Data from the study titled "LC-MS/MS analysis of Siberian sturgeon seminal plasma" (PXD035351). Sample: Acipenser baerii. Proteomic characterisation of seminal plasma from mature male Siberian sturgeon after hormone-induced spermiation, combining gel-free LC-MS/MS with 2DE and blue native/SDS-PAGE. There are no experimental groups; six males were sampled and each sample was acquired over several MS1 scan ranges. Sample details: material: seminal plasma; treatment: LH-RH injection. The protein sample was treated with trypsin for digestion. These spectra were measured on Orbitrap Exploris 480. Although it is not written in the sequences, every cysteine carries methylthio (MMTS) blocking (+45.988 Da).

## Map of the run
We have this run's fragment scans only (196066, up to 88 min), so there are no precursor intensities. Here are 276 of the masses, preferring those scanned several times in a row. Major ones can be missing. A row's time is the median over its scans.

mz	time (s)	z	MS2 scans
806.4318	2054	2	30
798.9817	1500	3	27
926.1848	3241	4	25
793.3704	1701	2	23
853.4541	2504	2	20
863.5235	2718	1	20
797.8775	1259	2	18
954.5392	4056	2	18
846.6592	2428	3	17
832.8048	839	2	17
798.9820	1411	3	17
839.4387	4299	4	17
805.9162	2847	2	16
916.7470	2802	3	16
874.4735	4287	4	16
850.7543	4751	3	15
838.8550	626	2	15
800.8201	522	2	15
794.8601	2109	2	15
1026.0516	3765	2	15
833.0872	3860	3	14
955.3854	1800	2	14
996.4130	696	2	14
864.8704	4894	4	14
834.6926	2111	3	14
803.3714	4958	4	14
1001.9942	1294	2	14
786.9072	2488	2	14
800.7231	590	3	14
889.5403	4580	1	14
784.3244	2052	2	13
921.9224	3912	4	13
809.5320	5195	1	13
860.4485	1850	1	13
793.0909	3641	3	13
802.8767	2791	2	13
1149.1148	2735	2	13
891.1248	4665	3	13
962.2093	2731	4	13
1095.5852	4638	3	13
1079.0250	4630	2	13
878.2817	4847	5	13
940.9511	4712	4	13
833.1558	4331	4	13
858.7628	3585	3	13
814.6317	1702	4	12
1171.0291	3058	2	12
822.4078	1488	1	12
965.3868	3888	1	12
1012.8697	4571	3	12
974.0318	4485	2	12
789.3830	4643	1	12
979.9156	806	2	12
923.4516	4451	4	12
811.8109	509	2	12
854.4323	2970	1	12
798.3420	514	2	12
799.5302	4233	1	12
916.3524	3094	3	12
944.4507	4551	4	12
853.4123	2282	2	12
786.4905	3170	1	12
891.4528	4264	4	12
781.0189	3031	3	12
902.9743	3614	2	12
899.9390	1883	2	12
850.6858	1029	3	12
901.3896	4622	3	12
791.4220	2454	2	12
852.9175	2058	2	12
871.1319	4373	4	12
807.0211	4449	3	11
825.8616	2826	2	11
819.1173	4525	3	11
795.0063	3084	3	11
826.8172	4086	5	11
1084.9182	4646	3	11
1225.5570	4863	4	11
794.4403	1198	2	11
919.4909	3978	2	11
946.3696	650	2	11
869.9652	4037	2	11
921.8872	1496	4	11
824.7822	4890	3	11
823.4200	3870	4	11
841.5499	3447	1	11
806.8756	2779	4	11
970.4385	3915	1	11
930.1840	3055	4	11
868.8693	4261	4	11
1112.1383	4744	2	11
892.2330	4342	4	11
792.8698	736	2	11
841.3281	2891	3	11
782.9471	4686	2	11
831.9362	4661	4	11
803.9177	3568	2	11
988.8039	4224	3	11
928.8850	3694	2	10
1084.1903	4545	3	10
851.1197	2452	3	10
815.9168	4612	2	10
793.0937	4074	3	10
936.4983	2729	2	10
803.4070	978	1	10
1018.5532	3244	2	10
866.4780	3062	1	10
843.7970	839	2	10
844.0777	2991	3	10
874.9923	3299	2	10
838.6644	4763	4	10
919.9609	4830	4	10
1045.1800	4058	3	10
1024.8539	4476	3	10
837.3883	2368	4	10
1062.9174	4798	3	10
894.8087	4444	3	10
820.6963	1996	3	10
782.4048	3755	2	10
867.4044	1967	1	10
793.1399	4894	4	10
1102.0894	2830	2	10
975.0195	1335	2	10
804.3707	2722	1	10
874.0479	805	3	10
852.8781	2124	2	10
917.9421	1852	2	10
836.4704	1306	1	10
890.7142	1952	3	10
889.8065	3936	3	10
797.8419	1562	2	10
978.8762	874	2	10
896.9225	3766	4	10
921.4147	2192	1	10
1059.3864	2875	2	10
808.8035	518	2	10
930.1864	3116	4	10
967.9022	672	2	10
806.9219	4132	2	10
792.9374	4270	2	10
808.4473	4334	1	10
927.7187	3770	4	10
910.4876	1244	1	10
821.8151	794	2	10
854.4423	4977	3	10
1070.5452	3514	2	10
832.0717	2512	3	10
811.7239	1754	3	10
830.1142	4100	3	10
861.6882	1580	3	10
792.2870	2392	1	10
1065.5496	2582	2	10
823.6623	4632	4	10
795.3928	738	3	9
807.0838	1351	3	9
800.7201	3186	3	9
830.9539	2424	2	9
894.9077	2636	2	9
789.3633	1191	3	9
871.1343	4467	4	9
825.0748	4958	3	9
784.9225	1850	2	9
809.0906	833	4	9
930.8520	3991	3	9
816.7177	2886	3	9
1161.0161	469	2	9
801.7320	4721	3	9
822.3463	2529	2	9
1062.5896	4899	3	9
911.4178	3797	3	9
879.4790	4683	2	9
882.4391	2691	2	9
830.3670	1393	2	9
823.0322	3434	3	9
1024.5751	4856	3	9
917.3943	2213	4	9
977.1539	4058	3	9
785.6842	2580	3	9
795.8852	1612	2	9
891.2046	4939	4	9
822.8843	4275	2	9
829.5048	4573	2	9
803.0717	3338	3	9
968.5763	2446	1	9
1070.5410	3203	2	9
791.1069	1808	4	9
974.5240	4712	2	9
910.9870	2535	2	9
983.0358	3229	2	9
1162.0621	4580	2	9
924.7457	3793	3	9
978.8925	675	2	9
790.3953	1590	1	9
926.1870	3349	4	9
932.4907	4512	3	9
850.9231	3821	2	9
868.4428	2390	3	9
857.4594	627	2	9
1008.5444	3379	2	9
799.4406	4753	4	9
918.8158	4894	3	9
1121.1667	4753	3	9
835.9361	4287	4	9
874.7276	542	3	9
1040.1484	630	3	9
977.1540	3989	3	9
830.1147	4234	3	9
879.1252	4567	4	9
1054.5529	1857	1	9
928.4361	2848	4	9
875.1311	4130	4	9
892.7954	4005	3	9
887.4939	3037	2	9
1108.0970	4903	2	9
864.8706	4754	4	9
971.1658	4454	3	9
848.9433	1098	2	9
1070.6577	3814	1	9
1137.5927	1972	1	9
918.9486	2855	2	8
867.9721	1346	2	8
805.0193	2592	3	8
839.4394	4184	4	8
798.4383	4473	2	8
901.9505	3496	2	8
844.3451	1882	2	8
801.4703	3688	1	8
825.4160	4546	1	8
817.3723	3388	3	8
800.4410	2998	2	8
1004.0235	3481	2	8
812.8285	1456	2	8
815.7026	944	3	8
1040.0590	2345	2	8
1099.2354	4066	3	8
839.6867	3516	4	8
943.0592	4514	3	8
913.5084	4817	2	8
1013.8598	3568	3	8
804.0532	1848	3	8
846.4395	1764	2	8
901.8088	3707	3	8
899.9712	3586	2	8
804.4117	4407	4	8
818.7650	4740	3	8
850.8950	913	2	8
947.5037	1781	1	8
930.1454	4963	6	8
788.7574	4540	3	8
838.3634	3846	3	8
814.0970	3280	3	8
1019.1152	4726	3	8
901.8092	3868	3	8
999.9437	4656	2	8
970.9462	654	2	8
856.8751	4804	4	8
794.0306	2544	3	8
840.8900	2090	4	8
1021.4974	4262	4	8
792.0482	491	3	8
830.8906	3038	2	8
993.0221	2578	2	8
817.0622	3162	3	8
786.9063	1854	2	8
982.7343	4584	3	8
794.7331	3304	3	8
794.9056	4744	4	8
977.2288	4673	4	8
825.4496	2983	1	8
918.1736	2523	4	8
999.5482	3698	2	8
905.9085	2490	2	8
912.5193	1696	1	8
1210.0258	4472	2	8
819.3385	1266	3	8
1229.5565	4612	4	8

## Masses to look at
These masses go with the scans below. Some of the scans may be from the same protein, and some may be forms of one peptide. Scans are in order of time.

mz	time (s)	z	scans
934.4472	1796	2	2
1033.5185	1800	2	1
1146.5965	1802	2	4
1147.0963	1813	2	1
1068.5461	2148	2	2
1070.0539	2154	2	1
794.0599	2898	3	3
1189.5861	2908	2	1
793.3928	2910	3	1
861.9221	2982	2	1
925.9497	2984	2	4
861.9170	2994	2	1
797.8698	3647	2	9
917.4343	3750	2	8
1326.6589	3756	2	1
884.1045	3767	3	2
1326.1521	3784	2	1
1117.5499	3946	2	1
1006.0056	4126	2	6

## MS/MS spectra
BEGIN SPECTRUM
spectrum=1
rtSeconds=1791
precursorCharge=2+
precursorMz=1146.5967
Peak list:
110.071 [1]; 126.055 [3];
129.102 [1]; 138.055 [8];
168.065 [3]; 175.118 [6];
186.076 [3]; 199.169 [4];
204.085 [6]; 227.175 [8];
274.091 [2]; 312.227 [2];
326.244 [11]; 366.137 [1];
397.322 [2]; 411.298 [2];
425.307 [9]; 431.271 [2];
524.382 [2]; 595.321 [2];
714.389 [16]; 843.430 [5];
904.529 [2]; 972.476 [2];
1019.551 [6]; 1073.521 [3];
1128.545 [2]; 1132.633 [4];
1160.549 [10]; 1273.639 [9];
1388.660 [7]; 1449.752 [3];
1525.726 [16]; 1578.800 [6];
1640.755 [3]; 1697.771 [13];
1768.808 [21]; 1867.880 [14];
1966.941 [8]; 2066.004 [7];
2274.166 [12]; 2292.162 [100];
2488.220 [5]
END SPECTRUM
Annotation: {"175.118": "y1+ +R", "431.271": "y3+ +QK", "714.389": "y6+ +PGE", "843.430": "y7+ +E", "972.476": "y8+ +E", "1073.521": "y9+ +T", "1160.549": "y10+ +S", "1273.639": "y11+ +I", "1388.660": "y12+ +D", "1525.726": "y13+ +H", "1640.755": "y14+ +D", "1697.771": "y15+ +G", "1768.808": "y16+ +A", "1867.880": "y17+ +V", "1966.941": "y18+ +V", "2066.004": "y19+ +V", "227.175": "b2+ +LL", "326.244": "b3+ +V", "425.307": "b4+ +V", "524.382": "b5+ +V", "904.529": "b9+", "1019.551": "b10+ +D", "1132.633": "b11+ +I", "1449.752": "b14+ +STE", "1578.800": "b15+ +E", "312.227": "int. LVV", "411.298": "int. LVVV", "110.071": "immonium H"}
Sequence: LLVVVAGDHDISTEEPGEQKR
ID confidence: very strong, 99%
Protein: Ovochymase-2 (EOD39_0509, A0A444U0Y8, Acipenser ruthenus)

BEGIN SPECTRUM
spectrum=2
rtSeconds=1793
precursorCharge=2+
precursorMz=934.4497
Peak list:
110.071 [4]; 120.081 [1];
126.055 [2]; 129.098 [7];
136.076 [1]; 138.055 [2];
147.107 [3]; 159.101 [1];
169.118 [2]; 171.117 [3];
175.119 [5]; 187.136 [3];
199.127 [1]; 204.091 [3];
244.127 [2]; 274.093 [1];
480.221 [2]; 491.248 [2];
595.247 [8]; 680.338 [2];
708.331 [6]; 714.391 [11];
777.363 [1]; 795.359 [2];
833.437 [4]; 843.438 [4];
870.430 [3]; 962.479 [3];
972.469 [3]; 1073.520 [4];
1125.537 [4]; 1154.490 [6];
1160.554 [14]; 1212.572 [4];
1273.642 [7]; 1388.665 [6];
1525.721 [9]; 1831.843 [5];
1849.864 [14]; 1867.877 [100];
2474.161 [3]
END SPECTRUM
Relative to scan 1, the neutral mass is about 424.29 Da lighter. Shared peaks include scan 1's y6+, y7+, y8+, y9+, y10+, y11+, y12+ and y13+. Moved by the same mass: scan 1's b10+ to 595.247 (b6+ here), b11+ to 708.331 (b7+ here), b15+ to 1154.490 (b11+ here).
Annotation: {"175.119": "y1+ +R", "714.391": "y6+", "843.438": "y7+ +E", "972.469": "y8+ +E", "1073.520": "y9+ +T", "1160.554": "y10+ +S", "1273.642": "y11+ +I", "1388.665": "y12+ +D", "1525.721": "y13+ +H", "480.221": "b5+", "595.247": "b6+ +D", "708.331": "b7+ +I", "795.359": "b8+ +S", "1154.490": "b11+ +TEE", "777.363": "b8-H2O+", "680.338": "a7+", "1867.877": "precursor+", "110.071": "immonium H"}
Sequence: VAGDHDISTEEPGEQKR
ID confidence: very strong, 99%
Protein: Ovochymase-2 (EOD39_0509, A0A444U0Y8, Acipenser ruthenus)

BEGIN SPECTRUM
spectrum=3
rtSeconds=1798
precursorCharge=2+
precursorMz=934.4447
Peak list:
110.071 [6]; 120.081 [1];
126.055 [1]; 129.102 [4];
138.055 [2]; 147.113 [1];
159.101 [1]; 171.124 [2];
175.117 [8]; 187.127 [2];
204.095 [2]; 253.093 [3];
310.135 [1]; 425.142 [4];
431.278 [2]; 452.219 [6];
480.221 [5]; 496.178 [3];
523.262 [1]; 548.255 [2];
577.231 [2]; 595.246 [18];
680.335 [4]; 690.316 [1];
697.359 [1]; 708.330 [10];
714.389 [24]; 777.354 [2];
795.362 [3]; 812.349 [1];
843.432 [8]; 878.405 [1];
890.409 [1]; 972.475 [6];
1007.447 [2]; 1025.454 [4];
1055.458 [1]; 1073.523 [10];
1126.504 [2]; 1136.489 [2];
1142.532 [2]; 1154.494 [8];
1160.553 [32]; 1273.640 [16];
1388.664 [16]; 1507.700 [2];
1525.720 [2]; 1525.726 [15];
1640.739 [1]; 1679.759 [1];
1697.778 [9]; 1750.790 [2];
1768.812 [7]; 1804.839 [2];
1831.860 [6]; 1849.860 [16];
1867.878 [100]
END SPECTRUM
The same precursor as scan 2 and at about the same time. The peaks in common include scan 2's y6+, y7+, y8+, y9+, y10+, y11+, y12+ and y13+.
Annotation: {"175.117": "y1+ +R", "714.389": "y6+", "843.432": "y7+ +E", "972.475": "y8+ +E", "1073.523": "y9+ +T", "1160.553": "y10+ +S", "1273.640": "y11+ +I", "1388.664": "y12+ +D", "1525.726": "y13+ +H", "1640.739": "y14+ +D", "1697.778": "y15+ +G", "1768.812": "y16+ +A", "480.221": "b5+", "595.246": "b6+ +D", "708.330": "b7+ +I", "795.362": "b8+ +S", "1025.454": "b10+ +TE", "1154.494": "b11+ +E", "697.359": "y6-NH3+", "1679.759": "y15-H2O+", "1750.790": "y16-H2O+", "577.231": "b6-H2O+", "690.316": "b7-H2O+", "777.354": "b8-H2O+", "878.405": "b9-H2O+", "1007.447": "b10-H2O+", "1136.489": "b11-H2O+", "680.335": "a7+", "1126.504": "a11+", "1867.878": "precursor+", "253.093": "int. DH", "425.142": "int. GDHD", "110.071": "immonium H"}
Sequence: VAGDHDISTEEPGEQKR
ID confidence: very strong, 99%
Protein: Ovochymase-2 (EOD39_0509, A0A444U0Y8, Acipenser ruthenus)

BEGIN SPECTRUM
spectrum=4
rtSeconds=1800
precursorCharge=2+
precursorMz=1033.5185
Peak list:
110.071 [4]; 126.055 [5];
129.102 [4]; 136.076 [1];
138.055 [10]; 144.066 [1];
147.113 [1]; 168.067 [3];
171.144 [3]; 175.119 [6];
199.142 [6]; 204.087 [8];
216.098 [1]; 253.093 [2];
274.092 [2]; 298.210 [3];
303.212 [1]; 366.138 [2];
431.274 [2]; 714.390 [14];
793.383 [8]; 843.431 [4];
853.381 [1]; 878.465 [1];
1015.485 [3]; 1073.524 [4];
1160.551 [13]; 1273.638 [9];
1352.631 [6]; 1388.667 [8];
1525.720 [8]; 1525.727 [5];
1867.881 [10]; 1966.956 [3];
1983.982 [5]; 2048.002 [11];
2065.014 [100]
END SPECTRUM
Compared with scan 2, this peptide measures about 198.14 Da heavier. The peaks in common include scan 2's y1+, y6+, y7+, y9+, y10+, y11+, y12+ and y13+. Moved by the same mass: that scan's b6+ to 793.383 (b8+ here), b11+ to 1352.631 (b13+ here).
Annotation: {"175.119": "y1+ +R", "303.212": "y2+ +K", "431.274": "y3+ +Q", "714.390": "y6+ +PGE", "843.431": "y7+ +E", "1073.524": "y9+ +TE", "1160.551": "y10+ +S", "1273.638": "y11+ +I", "1388.667": "y12+ +D", "1525.727": "y13+ +H", "1867.881": "y17+", "1966.956": "y18+ +V", "199.142": "b2+ +VV", "298.210": "b3+ +V", "793.383": "b8+", "1352.631": "b13+", "110.071": "immonium H"}
Sequence: VVVAGDHDISTEEPGEQKR
ID confidence: very strong, 99%
Protein: Ovochymase-2 (EOD39_0509, A0A444U0Y8, Acipenser ruthenus)

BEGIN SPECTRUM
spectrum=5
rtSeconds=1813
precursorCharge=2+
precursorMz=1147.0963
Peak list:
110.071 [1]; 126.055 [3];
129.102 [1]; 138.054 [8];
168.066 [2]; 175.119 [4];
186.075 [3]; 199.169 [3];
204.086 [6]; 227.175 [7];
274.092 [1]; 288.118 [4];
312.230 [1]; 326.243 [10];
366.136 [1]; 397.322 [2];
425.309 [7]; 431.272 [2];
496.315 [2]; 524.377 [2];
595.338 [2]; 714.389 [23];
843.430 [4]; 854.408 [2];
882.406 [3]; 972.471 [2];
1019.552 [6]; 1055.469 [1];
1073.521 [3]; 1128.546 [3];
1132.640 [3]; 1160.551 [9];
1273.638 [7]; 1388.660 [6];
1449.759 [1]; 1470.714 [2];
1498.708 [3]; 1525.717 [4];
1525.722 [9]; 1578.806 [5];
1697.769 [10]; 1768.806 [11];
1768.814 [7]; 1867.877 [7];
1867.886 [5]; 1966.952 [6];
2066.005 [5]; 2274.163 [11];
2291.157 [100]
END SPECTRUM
Annotation: {"175.119": "y1+ +R", "431.272": "y3+ +QK", "714.389": "y6+ +PGE", "843.430": "y7+ +E", "972.471": "y8+ +E", "1073.521": "y9+ +T", "1160.551": "y10+ +S", "1273.638": "y11+ +I", "1388.660": "y12+ +D", "1525.722": "y13+ +H", "1697.769": "y15+ +GD", "1768.806": "y16+ +A", "1867.877": "y17+ +V", "1966.952": "y18+ +V", "2066.005": "y19+ +V", "227.175": "b2+ +LL", "326.243": "b3+ +V", "425.309": "b4+ +V", "524.377": "b5+ +V", "1019.552": "b10+", "1132.640": "b11+ +I", "1449.759": "b14+ +STE", "1578.806": "b15+ +E", "312.230": "int. LVV", "110.071": "immonium H"}
Sequence: LLVVVAGDHDISTEEPGEQKR isolated at M+1
ID confidence: very strong, 99%
Protein: Ovochymase-2 (EOD39_0509, A0A444U0Y8, Acipenser ruthenus)

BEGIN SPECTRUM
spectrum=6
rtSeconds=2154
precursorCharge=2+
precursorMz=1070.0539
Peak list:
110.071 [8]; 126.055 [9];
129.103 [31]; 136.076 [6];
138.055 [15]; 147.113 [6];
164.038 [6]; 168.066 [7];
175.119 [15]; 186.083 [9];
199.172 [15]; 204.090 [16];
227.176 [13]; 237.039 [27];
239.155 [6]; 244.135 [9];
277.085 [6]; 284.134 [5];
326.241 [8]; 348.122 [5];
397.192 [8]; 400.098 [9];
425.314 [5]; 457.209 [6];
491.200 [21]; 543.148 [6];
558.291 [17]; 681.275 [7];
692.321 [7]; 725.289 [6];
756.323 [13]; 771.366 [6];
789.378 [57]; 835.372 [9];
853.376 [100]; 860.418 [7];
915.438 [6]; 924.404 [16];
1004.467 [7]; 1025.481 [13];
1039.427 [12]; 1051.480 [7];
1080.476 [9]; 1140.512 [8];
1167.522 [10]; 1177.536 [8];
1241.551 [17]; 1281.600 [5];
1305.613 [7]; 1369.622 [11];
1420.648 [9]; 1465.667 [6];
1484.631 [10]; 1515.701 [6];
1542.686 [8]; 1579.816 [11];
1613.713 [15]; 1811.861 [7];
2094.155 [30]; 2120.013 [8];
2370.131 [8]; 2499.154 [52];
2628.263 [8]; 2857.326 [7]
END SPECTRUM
Annotation: {"147.113": "y1+ +K", "558.291": "y5+", "1004.467": "y9+", "1369.622": "y12+ +HDI", "1484.631": "y13+ +D", "227.176": "b2+ +LL", "326.241": "b3+ +V", "425.314": "b4+ +V", "129.103": "y1-H2O+", "110.071": "immonium H"}
Sequence: LLVVVAGDHDISTEEPGEQK isolated at M+3
ID confidence: strong, 90%
Protein: Ovochymase-2 (EOD39_0509, A0A444U0Y8, Acipenser ruthenus)

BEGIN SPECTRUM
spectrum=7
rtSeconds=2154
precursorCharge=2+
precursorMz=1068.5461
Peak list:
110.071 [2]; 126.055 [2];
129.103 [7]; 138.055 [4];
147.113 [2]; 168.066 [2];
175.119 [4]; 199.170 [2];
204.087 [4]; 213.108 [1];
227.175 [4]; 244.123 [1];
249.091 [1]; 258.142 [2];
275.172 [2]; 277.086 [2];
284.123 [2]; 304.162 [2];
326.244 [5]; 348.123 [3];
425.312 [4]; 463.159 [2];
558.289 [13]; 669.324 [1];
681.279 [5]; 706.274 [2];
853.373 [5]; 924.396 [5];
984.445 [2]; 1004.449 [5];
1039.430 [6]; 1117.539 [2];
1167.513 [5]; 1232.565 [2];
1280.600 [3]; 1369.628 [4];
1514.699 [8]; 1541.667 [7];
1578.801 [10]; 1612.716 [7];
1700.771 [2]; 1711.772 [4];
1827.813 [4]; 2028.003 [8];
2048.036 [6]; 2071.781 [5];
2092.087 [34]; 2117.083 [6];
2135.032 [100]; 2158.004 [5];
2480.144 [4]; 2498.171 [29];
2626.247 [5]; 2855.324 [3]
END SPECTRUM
Relative to scan 1, the neutral mass is about 156.10 Da lighter. Shared peaks include that scan's b2+, b3+, b4+ and b15+. Moved by the same mass: scan 1's y3+ to 275.172 (y2+ here), y6+ to 558.289 (y5+ here), y10+ to 1004.449 (y9+ here), y11+ to 1117.539 (y10+ here), y12+ to 1232.565 (y11+ here).
Annotation: {"147.113": "y1+ +K", "275.172": "y2+ +Q", "558.289": "y5+ +PGE", "1004.449": "y9+", "1117.539": "y10+ +I", "1232.565": "y11+ +D", "1369.628": "y12+ +H", "1541.667": "y14+ +GD", "1612.716": "y15+ +A", "1711.772": "y16+ +V", "227.175": "b2+ +LL", "326.244": "b3+ +V", "425.312": "b4+ +V", "1578.801": "b15+", "129.103": "y1-H2O+", "258.142": "y2-NH3+", "669.324": "y6-H2O+", "284.123": "int. EPG", "110.071": "immonium H"}
Sequence: LLVVVAGDHDISTEEPGEQK
ID confidence: very strong, 99%
Protein: Ovochymase-2 (EOD39_0509, A0A444U0Y8, Acipenser ruthenus)

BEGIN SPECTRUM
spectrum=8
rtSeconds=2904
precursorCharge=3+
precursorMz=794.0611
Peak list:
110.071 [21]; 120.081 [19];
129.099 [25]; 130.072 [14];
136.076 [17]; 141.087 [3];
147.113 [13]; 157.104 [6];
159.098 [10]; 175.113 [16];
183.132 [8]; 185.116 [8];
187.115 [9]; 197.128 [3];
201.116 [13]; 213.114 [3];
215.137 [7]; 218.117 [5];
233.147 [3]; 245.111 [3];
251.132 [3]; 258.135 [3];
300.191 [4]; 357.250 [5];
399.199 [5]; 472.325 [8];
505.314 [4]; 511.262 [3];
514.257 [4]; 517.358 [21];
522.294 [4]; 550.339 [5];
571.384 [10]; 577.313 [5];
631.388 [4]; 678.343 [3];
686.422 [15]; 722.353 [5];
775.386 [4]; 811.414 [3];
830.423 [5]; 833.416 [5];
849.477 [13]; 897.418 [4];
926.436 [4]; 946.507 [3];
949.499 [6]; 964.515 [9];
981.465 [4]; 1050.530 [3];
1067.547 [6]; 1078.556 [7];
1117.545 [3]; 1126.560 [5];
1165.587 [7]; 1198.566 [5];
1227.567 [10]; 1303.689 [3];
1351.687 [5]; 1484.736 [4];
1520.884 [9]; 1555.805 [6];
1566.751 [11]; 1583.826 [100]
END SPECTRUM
Annotation: {"472.325": "y4+", "571.384": "y5+ +V", "686.422": "y6+ +D", "849.477": "y7+ +Y", "964.515": "y8+ +D", "1078.556": "y9+ +N", "1165.587": "y10+ +S", "300.191": "b3+ +SIV", "550.339": "b5+ +LH", "1126.560": "b10+", "946.507": "y8-H2O+", "110.071": "immonium H", "136.076": "immonium Y"}
Sequence: SIVLHPSYNDSSNDYDVALLR isolated at M+2
ID confidence: very strong, 98%
Protein: Ovochymase-2 (EOD39_0509, A0A444U0Y8, Acipenser ruthenus)

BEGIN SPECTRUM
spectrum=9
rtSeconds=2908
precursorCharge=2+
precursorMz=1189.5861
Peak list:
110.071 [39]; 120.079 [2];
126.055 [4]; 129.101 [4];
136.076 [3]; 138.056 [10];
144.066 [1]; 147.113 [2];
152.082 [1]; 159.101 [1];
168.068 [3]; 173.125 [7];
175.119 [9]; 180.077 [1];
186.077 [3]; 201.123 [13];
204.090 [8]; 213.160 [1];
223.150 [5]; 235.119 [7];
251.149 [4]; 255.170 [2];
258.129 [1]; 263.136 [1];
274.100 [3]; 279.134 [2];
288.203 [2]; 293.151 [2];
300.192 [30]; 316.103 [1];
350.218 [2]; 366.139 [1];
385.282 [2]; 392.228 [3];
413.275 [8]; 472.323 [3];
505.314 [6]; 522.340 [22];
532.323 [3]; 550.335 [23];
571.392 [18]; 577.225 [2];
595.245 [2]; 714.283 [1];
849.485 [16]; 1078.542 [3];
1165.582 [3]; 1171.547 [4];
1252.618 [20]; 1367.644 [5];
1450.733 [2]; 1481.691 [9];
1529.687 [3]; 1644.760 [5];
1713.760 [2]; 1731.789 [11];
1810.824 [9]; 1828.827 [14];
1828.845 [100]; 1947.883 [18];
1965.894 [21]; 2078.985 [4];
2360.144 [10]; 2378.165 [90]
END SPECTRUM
Annotation: {"175.119": "y1+ +R", "288.203": "y2+ +L", "472.323": "y4+ +AL", "571.392": "y5+ +V", "849.485": "y7+ +YD", "1165.582": "y10+ +SND", "1252.618": "y11+ +S", "1367.644": "y12+ +D", "1481.691": "y13+ +N", "1644.760": "y14+ +Y", "1731.789": "y15+ +S", "1828.827": "y16+ +P", "1965.894": "y17+ +H", "2078.985": "y18+ +L", "201.123": "b2+ +SI", "300.192": "b3+ +V", "413.275": "b4+ +L", "550.335": "b5+ +H", "1529.687": "b14+", "1713.760": "y15-H2O+", "1810.824": "y16-H2O+", "1947.883": "y17-H2O+", "532.323": "b5-H2O+", "385.282": "a4+", "522.340": "a5+", "2378.165": "precursor+", "213.160": "int. IV", "235.119": "int. HP", "251.149": "int. LH", "350.218": "int. VLH", "577.225": "int. PSYND", "110.071": "immonium H", "136.076": "immonium Y"}
Sequence: SIVLHPSYNDSSNDYDVALLR
ID confidence: very strong, 99%
Protein: Ovochymase-2 (EOD39_0509, A0A444U0Y8, Acipenser ruthenus)

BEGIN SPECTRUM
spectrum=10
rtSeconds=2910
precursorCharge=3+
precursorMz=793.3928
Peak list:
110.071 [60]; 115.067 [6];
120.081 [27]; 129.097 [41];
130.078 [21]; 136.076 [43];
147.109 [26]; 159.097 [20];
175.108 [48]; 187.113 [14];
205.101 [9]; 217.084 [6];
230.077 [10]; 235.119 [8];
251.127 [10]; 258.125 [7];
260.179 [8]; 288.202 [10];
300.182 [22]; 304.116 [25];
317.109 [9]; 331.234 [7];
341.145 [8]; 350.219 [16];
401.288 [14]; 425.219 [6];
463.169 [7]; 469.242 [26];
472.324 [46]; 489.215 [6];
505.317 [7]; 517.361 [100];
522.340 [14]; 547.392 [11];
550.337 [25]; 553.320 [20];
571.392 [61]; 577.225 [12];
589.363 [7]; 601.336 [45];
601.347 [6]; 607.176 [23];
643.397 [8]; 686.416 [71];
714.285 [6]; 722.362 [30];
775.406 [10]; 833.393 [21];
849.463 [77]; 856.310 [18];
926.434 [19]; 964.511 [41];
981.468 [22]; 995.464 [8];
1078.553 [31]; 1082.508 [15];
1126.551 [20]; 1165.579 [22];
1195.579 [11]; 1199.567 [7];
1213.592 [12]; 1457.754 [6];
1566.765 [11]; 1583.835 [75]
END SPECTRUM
The same neutral mass as scan 9, at another charge and at about the same time. Recurring here: that scan's b5+, y2+, y4+, y5+ and y10+.
Annotation: {"288.202": "y2+ +LR", "401.288": "y3+ +L", "472.324": "y4+ +A", "571.392": "y5+ +V", "686.416": "y6+ +D", "964.511": "y8+ +DY", "1078.553": "y9+ +N", "1165.579": "y10+ +S", "550.337": "b5+", "1126.551": "b10+", "1213.592": "b11+ +S", "1195.579": "b11-H2O+", "522.340": "a5+", "317.109": "int. NDS", "350.219": "int. VLH", "577.225": "int. PSYND", "110.071": "immonium H", "136.076": "immonium Y"}
Sequence: SIVLHPSYNDSSNDYDVALLR
ID confidence: very strong, 99%
Protein: Ovochymase-2 (EOD39_0509, A0A444U0Y8, Acipenser ruthenus)

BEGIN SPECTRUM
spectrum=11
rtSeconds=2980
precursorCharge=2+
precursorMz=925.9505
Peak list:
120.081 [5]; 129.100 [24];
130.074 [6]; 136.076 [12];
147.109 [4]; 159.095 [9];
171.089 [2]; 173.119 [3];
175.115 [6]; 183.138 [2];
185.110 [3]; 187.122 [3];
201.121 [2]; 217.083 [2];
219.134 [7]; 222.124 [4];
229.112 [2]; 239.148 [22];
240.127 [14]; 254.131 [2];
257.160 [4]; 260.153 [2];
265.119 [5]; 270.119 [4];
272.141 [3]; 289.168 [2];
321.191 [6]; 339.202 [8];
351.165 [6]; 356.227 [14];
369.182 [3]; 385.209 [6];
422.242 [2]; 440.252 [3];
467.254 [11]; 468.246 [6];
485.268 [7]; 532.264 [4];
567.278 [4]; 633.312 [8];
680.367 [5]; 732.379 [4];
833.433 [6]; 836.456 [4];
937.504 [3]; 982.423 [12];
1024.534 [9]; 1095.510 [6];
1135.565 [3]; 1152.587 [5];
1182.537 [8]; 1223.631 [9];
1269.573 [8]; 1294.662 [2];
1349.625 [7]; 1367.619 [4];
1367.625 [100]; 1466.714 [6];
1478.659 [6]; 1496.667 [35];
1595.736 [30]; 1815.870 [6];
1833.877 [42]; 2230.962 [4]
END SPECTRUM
Annotation: {"532.264": "y5+", "633.312": "y6+ +T", "732.379": "y7+ +V", "833.433": "y8+ +T", "982.423": "y9+ +C", "1095.510": "y10+ +L", "1182.537": "y11+ +S", "1269.573": "y12+ +S", "257.160": "b2+ +QK", "356.227": "b3+ +V", "485.268": "b4+ +E", "1478.659": "y14-NH3+", "239.148": "b2-H2O+", "339.202": "b3-NH3+", "468.246": "b4-NH3+", "385.209": "int. PSSL"}
Sequence: QKVEPSSLCTVTGWGGR
ID confidence: very strong, 99%
Protein: Ovochymase-2 (EOD39_0509, A0A444U0Y8, Acipenser ruthenus)

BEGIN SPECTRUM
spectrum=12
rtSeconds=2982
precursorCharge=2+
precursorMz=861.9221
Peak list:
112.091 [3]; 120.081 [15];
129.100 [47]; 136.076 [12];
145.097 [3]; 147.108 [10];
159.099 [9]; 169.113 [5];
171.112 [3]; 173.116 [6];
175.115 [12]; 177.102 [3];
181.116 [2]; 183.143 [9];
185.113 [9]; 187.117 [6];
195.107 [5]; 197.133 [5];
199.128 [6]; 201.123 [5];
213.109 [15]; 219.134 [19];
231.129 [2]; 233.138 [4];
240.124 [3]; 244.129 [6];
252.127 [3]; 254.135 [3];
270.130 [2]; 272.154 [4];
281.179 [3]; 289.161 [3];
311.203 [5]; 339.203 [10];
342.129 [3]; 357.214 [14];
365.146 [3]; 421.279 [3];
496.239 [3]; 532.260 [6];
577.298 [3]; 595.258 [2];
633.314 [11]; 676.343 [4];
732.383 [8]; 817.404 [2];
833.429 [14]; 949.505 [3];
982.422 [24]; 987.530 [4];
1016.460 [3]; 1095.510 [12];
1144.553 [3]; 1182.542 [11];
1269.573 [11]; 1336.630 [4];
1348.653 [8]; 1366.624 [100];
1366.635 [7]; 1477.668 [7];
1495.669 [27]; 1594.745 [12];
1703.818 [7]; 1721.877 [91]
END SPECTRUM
Compared with scan 11, the neutral mass is about 128.06 Da lighter. Recurring here: that scan's y5+, y6+, y7+, y8+, y9+, y10+, y11+ and y12+. Moved by the same mass: scan 11's b4+ to 357.214 (b3+ here).
Annotation: {"289.161": "y3+ +GGR", "532.260": "y5+ +GW", "633.314": "y6+ +T", "732.383": "y7+ +V", "833.429": "y8+ +T", "982.422": "y9+ +C", "1095.510": "y10+ +L", "1182.542": "y11+ +S", "1269.573": "y12+ +S", "1366.624": "y13+ +P", "1495.669": "y14+ +E", "1594.745": "y15+ +V", "357.214": "b3+ +KVE", "496.239": "b9++", "1477.668": "y14-H2O+", "339.203": "b3-H2O+", "201.123": "int. SL"}
Sequence: KVEPSSLCTVTGWGGR
ID confidence: very strong, 99%
Protein: Ovochymase-2 (EOD39_0509, A0A444U0Y8, Acipenser ruthenus)

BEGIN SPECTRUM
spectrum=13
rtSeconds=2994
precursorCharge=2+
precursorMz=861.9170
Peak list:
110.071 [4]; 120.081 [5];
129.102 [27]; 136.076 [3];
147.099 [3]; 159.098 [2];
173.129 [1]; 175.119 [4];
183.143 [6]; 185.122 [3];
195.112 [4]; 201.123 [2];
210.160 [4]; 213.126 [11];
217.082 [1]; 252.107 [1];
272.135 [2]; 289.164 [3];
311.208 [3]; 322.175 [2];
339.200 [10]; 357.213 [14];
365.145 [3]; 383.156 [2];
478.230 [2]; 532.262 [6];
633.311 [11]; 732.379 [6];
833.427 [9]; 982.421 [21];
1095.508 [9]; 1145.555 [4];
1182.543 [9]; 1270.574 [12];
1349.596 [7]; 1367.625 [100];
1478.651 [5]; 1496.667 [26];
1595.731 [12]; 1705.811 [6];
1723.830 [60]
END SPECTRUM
Same precursor as scan 12 and at about the same time. The peaks in common include scan 12's y3+, y5+, y6+, y7+, y8+, y9+, y10+ and y11+.
Annotation: {"175.119": "y1+ +R", "289.164": "y3+ +GG", "532.262": "y5+ +GW", "633.311": "y6+ +T", "732.379": "y7+ +V", "833.427": "y8+ +T", "982.421": "y9+ +C", "1095.508": "y10+ +L", "1182.543": "y11+ +S", "357.213": "b3+ +KVE", "272.135": "y3-NH3+", "1349.596": "y13-NH3+", "1478.651": "y14-NH3+", "210.160": "b2-H2O+", "339.200": "b3-H2O+"}
Sequence: KVEPSSLCTVTGWGGR
ID confidence: very strong, 99%
Protein: Ovochymase-2 (EOD39_0509, A0A444U0Y8, Acipenser ruthenus)

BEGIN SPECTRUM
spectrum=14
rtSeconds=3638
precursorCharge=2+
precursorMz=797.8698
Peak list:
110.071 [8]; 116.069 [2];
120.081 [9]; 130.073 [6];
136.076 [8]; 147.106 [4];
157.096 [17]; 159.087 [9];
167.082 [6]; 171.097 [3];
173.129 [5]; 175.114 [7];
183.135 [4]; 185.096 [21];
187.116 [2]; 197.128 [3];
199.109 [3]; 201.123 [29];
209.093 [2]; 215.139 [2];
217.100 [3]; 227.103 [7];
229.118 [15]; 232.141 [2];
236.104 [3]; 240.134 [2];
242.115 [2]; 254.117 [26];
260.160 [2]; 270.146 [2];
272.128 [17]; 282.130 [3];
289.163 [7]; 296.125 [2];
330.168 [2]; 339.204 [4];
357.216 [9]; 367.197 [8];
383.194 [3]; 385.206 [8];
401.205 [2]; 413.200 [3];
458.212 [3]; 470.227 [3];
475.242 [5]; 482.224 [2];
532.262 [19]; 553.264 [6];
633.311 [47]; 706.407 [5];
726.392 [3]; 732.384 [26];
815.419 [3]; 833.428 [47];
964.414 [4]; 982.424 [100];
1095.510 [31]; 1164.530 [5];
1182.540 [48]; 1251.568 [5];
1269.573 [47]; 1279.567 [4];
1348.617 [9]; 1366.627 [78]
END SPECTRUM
Compared with scan 13, the neutral mass is about 128.09 Da lighter. Recurring here: that scan's y3+, y5+, y6+, y7+, y8+, y9+, y10+ and y11+. Moved by the same mass: scan 13's b3+ to 229.118 (b2+ here).
Annotation: {"232.141": "y2+ +GR", "289.163": "y3+ +G", "475.242": "y4+ +W", "532.262": "y5+ +G", "633.311": "y6+ +T", "732.384": "y7+ +V", "833.428": "y8+ +T", "982.424": "y9+ +C", "1095.510": "y10+ +L", "1182.540": "y11+ +S", "1269.573": "y12+ +S", "1366.627": "y13+ +P", "229.118": "b2+ +VE", "413.200": "b4+ +PS", "458.212": "y4-NH3+", "815.419": "y8-H2O+", "964.414": "y9-H2O+", "1164.530": "y11-H2O+", "1251.568": "y12-H2O+", "1348.617": "y13-H2O+", "482.224": "b5-H2O+", "201.123": "a2+", "385.206": "a4+", "199.109": "int. EP-CO", "209.093": "int. EP-H2O", "227.103": "int. EP"}
Sequence: VEPSSLCTVTGWGGR
ID confidence: very strong, 99%
Protein: Ovochymase-2 (EOD39_0509, A0A444U0Y8, Acipenser ruthenus)

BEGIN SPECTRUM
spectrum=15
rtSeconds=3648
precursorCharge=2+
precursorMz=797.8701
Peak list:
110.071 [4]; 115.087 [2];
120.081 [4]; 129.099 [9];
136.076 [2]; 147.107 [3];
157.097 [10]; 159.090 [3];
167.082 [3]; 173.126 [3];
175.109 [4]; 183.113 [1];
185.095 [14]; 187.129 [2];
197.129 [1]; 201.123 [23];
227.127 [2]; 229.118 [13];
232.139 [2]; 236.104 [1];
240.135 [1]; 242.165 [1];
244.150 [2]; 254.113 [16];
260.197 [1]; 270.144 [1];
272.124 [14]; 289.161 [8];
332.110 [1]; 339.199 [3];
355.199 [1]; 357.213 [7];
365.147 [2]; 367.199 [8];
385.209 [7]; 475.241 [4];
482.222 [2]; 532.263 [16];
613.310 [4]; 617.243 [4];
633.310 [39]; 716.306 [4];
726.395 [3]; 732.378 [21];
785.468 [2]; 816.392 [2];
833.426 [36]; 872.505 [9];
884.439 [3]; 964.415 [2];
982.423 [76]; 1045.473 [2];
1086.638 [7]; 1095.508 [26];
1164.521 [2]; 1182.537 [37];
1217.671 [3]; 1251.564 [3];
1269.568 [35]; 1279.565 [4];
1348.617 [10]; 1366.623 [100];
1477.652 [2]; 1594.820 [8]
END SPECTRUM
The same precursor as scan 14 and at about the same time. The peaks in common include scan 14's y6+, y7+, y8+, y9+, y10+, y11+, y12+ and y13+.
Annotation: {"232.139": "y2+ +GR", "289.161": "y3+ +G", "475.241": "y4+ +W", "532.263": "y5+ +G", "633.310": "y6+ +T", "732.378": "y7+ +V", "833.426": "y8+ +T", "982.423": "y9+ +C", "1095.508": "y10+ +L", "1182.537": "y11+ +S", "1269.568": "y12+ +S", "1366.623": "y13+ +P", "229.118": "b2+ +VE", "816.392": "y8-NH3+", "964.415": "y9-H2O+", "1164.521": "y11-H2O+", "1251.564": "y12-H2O+", "1348.617": "y13-H2O+", "1477.652": "y14-H2O+", "482.222": "b5-H2O+", "1045.473": "b10-H2O+", "201.123": "a2+", "254.113": "int. PSS-H2O", "272.124": "int. PSS", "385.209": "int. PSSL", "159.090": "immonium W"}
Sequence: VEPSSLCTVTGWGGR
ID confidence: very strong, 99%
Protein: Ovochymase-2 (EOD39_0509, A0A444U0Y8, Acipenser ruthenus)

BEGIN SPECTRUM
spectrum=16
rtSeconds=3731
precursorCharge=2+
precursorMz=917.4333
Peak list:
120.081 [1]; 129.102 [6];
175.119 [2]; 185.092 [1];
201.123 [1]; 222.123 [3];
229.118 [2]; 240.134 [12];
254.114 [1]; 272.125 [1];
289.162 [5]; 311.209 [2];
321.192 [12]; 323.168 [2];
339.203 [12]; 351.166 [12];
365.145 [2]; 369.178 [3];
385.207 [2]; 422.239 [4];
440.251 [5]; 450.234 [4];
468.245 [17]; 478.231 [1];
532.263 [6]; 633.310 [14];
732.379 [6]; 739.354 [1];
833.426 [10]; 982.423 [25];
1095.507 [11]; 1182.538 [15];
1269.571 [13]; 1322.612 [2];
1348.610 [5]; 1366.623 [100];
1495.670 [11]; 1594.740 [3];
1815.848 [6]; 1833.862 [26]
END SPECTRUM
Against scan 11, the neutral mass is about 17.03 Da lighter. The peaks in common include scan 11's y5+, y6+, y7+, y8+, y9+, y10+, y11+ and y12+. Moved by the same mass: that scan's b4+ to 468.245.
Annotation: {"175.119": "y1+ +R", "289.162": "y3+ +GG", "532.263": "y5+ +GW", "633.310": "y6+ +T", "732.379": "y7+ +V", "833.426": "y8+ +T", "982.423": "y9+ +C", "1095.507": "y10+ +L", "1182.538": "y11+ +S", "1269.571": "y12+ +S", "1366.623": "y13+ +P", "1495.670": "y14+ +E", "1594.740": "y15+ +V", "240.134": "b2+ +(-17.03)-QK", "339.203": "b3+ +V", "468.245": "b4+ +E", "1348.610": "y13-H2O+", "222.123": "b2-H2O+", "321.192": "b3-H2O+", "450.234": "b4-H2O+", "311.209": "a3+", "440.251": "a4+", "1833.862": "precursor+", "185.092": "int. PS", "201.123": "int. SL", "229.118": "int. VE", "254.114": "int. PSS-H2O", "272.125": "int. PSS", "385.207": "int. PSSL"}
Sequence: (-17.03)-QKVEPSSLCTVTGWGGR
ID confidence: very strong, 99%
Protein: Ovochymase-2 (EOD39_0509, A0A444U0Y8, Acipenser ruthenus)

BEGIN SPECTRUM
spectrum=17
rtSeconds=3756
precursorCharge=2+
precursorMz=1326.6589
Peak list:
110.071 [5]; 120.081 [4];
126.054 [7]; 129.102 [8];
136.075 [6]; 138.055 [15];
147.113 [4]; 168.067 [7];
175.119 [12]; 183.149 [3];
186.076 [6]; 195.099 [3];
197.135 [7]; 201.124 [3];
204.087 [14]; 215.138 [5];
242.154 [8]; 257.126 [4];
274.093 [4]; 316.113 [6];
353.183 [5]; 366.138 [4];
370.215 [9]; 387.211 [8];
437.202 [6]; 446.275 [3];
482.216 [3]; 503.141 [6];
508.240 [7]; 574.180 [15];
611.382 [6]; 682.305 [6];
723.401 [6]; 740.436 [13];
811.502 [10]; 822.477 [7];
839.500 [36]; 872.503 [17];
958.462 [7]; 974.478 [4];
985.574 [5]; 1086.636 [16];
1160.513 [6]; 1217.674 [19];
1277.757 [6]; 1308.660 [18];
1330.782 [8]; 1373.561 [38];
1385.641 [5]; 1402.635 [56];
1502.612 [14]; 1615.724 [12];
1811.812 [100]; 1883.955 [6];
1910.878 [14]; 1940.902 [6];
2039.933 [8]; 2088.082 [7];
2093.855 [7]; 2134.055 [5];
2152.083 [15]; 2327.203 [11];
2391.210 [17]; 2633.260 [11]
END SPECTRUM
Annotation: {"175.119": "y1+ +R", "1373.561": "y11+", "1502.612": "y12+ +E", "1811.812": "y15+ +PVL", "1910.878": "y16+ +V", "2039.933": "y17+ +E", "611.382": "b5+", "740.436": "b6+ +E", "839.500": "b7+ +V", "1277.757": "b11+", "723.401": "b6-NH3+", "822.477": "b7-NH3+", "811.502": "a7+", "136.075": "immonium Y"}
Sequence: KLQQLEVPVLEPQACSQYYPDR isolated at M+2
ID confidence: strong, 90%
Protein: Ovochymase-2 (EOD39_0509, A0A444U0Y8, Acipenser ruthenus)

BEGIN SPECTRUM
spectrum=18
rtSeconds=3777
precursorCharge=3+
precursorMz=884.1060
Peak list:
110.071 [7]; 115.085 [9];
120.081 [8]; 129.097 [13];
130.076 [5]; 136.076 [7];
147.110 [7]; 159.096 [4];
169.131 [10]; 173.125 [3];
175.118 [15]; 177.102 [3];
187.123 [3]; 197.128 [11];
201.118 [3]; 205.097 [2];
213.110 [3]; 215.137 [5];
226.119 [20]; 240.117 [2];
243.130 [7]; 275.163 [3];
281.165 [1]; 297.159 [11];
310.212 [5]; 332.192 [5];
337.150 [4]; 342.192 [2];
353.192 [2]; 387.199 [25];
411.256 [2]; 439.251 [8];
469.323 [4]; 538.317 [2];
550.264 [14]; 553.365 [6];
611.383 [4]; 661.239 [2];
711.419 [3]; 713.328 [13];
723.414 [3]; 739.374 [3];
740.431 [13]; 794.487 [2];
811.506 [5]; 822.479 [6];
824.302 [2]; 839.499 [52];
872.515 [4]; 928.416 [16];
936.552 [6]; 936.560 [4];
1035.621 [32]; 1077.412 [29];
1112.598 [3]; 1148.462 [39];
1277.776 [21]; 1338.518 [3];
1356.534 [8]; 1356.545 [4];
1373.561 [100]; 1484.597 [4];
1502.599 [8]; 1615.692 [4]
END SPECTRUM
Annotation: {"175.118": "y1+ +R", "387.199": "y3+ +PD", "550.264": "y4+ +Y", "713.328": "y5+ +Y", "928.416": "y7+ +SQ", "1077.412": "y8+ +C", "1148.462": "y9+ +A", "1373.561": "y11+ +PQ", "1502.599": "y12+ +E", "1615.692": "y13+ +L", "611.383": "b5+", "740.431": "b6+ +E", "839.499": "b7+ +V", "936.552": "b8+ +P", "1035.621": "b9+ +V", "1356.534": "y11-NH3+", "1484.597": "y12-H2O+", "822.479": "b7-NH3+", "811.506": "a7+", "197.128": "int. VP", "226.119": "int. PQ", "297.159": "int. PQA", "310.212": "int. PVL", "661.239": "int. PQACSQ", "136.076": "immonium Y"}
Sequence: KLQQLEVPVLEPQACSQYYPDR
ID confidence: very strong, 99%
Protein: Ovochymase-2 (EOD39_0509, A0A444U0Y8, Acipenser ruthenus)

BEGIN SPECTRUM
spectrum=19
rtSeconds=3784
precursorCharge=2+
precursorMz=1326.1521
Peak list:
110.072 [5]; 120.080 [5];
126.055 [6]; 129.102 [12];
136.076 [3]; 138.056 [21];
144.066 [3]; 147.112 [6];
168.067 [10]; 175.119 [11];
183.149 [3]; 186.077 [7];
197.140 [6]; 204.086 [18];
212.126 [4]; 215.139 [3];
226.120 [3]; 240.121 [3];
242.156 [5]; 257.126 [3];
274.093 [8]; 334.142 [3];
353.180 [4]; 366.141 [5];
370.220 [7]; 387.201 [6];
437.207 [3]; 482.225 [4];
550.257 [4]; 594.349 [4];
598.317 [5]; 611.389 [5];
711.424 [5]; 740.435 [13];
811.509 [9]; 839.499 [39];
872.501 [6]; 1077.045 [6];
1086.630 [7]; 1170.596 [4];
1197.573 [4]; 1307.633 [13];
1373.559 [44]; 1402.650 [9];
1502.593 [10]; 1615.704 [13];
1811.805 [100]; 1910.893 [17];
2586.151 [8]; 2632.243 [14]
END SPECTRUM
Annotation: {"175.119": "y1+ +R", "387.201": "y3+ +PD", "550.257": "y4+ +Y", "1373.559": "y11+", "1502.593": "y12+ +E", "1615.704": "y13+ +L", "1811.805": "y15+ +PV", "1910.893": "y16+ +V", "611.389": "b5+", "740.435": "b6+ +E", "839.499": "b7+ +V", "811.509": "a7+", "226.120": "int. PQ", "257.126": "int. QQ", "136.076": "immonium Y"}
Sequence: KLQQLEVPVLEPQACSQYYPDR isolated at M+1
ID confidence: strong, 90%
Protein: Ovochymase-2 (EOD39_0509, A0A444U0Y8, Acipenser ruthenus)

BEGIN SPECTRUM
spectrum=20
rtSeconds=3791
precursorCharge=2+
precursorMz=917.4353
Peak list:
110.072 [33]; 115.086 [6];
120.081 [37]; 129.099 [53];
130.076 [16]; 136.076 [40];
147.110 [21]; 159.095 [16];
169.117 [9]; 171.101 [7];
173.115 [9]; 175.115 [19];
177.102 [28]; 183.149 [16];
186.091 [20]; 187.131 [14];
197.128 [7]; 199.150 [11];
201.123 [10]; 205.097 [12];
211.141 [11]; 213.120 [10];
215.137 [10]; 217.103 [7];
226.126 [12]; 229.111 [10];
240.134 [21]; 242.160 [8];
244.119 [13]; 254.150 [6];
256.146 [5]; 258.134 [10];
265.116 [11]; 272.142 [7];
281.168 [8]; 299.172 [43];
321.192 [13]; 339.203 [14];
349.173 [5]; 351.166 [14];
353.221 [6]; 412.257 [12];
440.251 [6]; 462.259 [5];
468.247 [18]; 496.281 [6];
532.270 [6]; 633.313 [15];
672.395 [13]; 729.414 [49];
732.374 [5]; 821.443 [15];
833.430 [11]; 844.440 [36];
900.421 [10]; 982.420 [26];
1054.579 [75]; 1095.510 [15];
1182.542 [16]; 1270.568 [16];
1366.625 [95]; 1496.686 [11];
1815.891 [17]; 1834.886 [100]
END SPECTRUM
The same precursor as scan 16. The peaks in common include scan 16's y5+, y6+, y7+, y8+, y9+, y10+, y11+ and y13+.
Annotation: {"532.270": "y5+", "633.313": "y6+ +T", "732.374": "y7+ +V", "833.430": "y8+ +T", "982.420": "y9+ +C", "1095.510": "y10+ +L", "1182.542": "y11+ +S", "1366.625": "y13+ +PS", "240.134": "b2+ +(-17.03)-QK", "339.203": "b3+ +V", "468.247": "b4+ +E", "321.192": "b3-H2O+", "440.251": "a4+"}
Sequence: (-17.03)-QKVEPSSLCTVTGWGGR
ID confidence: very strong, 99%
Protein: Ovochymase-2 (EOD39_0509, A0A444U0Y8, Acipenser ruthenus)

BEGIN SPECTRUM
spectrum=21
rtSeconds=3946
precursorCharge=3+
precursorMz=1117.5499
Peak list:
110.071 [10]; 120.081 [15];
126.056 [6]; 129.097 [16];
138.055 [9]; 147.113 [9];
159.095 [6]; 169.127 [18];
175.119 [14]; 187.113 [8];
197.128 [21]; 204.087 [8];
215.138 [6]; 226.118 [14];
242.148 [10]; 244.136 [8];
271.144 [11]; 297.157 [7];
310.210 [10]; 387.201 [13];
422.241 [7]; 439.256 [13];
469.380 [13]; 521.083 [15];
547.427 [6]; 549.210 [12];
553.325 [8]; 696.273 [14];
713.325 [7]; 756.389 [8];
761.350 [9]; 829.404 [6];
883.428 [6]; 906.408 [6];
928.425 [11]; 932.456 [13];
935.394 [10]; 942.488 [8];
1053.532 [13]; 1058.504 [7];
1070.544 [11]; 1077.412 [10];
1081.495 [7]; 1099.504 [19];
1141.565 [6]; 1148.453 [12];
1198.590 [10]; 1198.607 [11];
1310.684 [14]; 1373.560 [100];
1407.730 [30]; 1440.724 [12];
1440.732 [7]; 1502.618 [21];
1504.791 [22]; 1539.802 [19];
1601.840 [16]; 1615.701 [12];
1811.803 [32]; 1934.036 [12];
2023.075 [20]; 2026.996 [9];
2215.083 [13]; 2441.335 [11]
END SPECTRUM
Annotation: {"175.119": "y1+ +R", "387.201": "y3+ +PD", "713.325": "y5+ +YY", "928.425": "y7+ +SQ", "1077.412": "y8+ +C", "1148.453": "y9+ +A", "1373.560": "y11+ +PQ", "1502.618": "y12+ +E", "1615.701": "y13+ +L", "1811.803": "y15+ +PV", "906.408": "y15++", "242.148": "b3+ +AIG", "1310.684": "b24-H2O++", "297.157": "int. PQA", "310.210": "int. PVL", "439.256": "int. LEVP"}
Sequence: AIGESN(+0.98)KKLQQLEVPVLEPQACSQYYPDR
ID confidence: weak, 45%
Lower-ranked matches: AIGESNKKLQQLEVPVLEPQACSQYYPDR isolated at M+1 (very weak, 20%); AIGESNKKLQQ(+0.98)LEVPVLEPQACSQYYPDR (very weak, 10%); AIGESNKKLQ(+0.98)QLEVPVLEPQACSQYYPDR (very weak, 10%)
Deamidation and a 13C precursor both add about 1 Da.
Protein: Ovochymase-2 (EOD39_0509, A0A444U0Y8, Acipenser ruthenus)

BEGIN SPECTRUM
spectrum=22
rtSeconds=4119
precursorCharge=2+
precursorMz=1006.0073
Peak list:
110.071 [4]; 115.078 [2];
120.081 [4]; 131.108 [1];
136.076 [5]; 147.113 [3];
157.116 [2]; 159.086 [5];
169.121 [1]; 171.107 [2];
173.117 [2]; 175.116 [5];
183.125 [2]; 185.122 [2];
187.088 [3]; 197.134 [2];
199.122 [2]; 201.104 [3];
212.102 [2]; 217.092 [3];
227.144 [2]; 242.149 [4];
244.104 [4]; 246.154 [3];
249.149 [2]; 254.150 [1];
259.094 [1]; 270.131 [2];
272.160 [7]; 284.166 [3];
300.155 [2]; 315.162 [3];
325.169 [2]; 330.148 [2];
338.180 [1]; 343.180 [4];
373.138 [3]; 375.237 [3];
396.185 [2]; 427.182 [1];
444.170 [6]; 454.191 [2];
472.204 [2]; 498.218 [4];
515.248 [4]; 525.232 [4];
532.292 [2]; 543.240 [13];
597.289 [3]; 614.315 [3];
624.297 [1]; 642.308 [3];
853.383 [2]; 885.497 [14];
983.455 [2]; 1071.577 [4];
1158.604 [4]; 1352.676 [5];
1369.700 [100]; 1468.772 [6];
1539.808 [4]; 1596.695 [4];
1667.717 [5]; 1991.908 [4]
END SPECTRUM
Annotation: {"175.116": "y1+ +R", "375.237": "y3+ +SL", "885.497": "y7+", "1071.577": "y8+ +W", "1158.604": "y9+ +S", "1369.700": "y11+ +PN", "1468.772": "y12+ +V", "1539.808": "y13+ +A", "472.204": "b5+", "543.240": "b6+ +A", "642.308": "b7+ +V", "1352.676": "y11-NH3+", "454.191": "b5-H2O+", "525.232": "b6-H2O+", "624.297": "b7-H2O+", "515.248": "a6+", "614.315": "a7+", "212.102": "int. PN", "259.094": "int. EE", "300.155": "int. EAV", "373.138": "int. GGEE"}
Sequence: VGGEEAVPNSWPWQVSLR
ID confidence: strong, 90%
Protein: Ovochymase-2 (EOD39_0509, A0A444U0Y8, Acipenser ruthenus)

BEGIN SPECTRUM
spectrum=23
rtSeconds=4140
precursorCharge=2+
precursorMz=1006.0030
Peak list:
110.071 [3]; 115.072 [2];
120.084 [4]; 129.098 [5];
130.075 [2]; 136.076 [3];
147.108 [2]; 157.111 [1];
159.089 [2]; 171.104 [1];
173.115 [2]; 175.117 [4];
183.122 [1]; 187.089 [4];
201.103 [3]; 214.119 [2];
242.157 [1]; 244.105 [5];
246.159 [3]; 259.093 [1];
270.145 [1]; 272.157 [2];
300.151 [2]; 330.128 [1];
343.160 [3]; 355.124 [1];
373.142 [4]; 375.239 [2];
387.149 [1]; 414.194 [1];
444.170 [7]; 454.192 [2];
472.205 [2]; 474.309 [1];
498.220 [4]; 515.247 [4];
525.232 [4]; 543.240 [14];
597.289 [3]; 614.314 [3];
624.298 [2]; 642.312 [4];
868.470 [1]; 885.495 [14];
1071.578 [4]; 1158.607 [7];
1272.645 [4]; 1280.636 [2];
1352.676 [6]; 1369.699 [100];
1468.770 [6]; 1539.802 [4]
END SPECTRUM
The same precursor as scan 22 and at about the same time. The peaks in common include scan 22's y1+, y3+, y7+, y8+, y9+, y11+, y12+ and y13+.
Annotation: {"175.117": "y1+ +R", "375.239": "y3+ +SL", "474.309": "y4+ +V", "885.495": "y7+ +PWQ", "1071.578": "y8+ +W", "1158.607": "y9+ +S", "1272.645": "y10+ +N", "1369.699": "y11+ +P", "1468.770": "y12+ +V", "1539.802": "y13+ +A", "214.119": "b3+ +VGG", "343.160": "b4+ +E", "472.205": "b5+ +E", "543.240": "b6+ +A", "642.312": "b7+ +V", "868.470": "y7-NH3+", "1352.676": "y11-NH3+", "454.192": "b5-H2O+", "525.232": "b6-H2O+", "624.298": "b7-H2O+", "515.247": "a6+", "614.314": "a7+", "259.093": "int. EE", "330.128": "int. EEA", "387.149": "int. GEEA", "159.089": "immonium W"}
Sequence: VGGEEAVPNSWPWQVSLR
ID confidence: very strong, 99%
Protein: Ovochymase-2 (EOD39_0509, A0A444U0Y8, Acipenser ruthenus)

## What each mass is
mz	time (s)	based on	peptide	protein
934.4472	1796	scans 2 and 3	VAGDHDISTEEPGEQKR	Ovochymase-2 (A0A444U0Y8)
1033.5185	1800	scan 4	VVVAGDHDISTEEPGEQKR	Ovochymase-2 (A0A444U0Y8)
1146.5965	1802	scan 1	LLVVVAGDHDISTEEPGEQKR	Ovochymase-2 (A0A444U0Y8)
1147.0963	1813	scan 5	LLVVVAGDHDISTEEPGEQKR isolated at M+1	Ovochymase-2 (A0A444U0Y8)
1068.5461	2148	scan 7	LLVVVAGDHDISTEEPGEQK	Ovochymase-2 (A0A444U0Y8)
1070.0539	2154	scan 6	LLVVVAGDHDISTEEPGEQK isolated at M+3	Ovochymase-2 (A0A444U0Y8)
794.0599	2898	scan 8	SIVLHPSYNDSSNDYDVALLR isolated at M+2	Ovochymase-2 (A0A444U0Y8)
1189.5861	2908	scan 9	SIVLHPSYNDSSNDYDVALLR	Ovochymase-2 (A0A444U0Y8)
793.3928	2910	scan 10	SIVLHPSYNDSSNDYDVALLR	Ovochymase-2 (A0A444U0Y8)
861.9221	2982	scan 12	KVEPSSLCTVTGWGGR	Ovochymase-2 (A0A444U0Y8)
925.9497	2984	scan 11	QKVEPSSLCTVTGWGGR	Ovochymase-2 (A0A444U0Y8)
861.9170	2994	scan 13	KVEPSSLCTVTGWGGR	Ovochymase-2 (A0A444U0Y8)
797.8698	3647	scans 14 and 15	VEPSSLCTVTGWGGR	Ovochymase-2 (A0A444U0Y8)
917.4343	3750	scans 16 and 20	(-17.03)-QKVEPSSLCTVTGWGGR	Ovochymase-2 (A0A444U0Y8)
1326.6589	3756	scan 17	KLQQLEVPVLEPQACSQYYPDR isolated at M+2	Ovochymase-2 (A0A444U0Y8)
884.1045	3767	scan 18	KLQQLEVPVLEPQACSQYYPDR	Ovochymase-2 (A0A444U0Y8)
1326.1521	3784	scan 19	KLQQLEVPVLEPQACSQYYPDR isolated at M+1	Ovochymase-2 (A0A444U0Y8)
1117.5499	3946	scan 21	AIGESN(+0.98)KKLQQLEVPVLEPQACSQYYPDR (uncertain)	Ovochymase-2 (A0A444U0Y8)
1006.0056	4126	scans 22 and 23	VGGEEAVPNSWPWQVSLR	Ovochymase-2 (A0A444U0Y8)

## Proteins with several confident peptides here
- Scans 1, 2, 3, 4, 5, 6, 7, 8, 9, 10, 11, 12, 13, 14, 15, 16, 17, 18, 19, 20, 21, 22 and 23: 11 peptides of Ovochymase-2 (EOD39_0509, A0A444U0Y8, Acipenser ruthenus). These scans cover residues 435-452, 485-505, 509-529 and 550-595 of its 842 residues.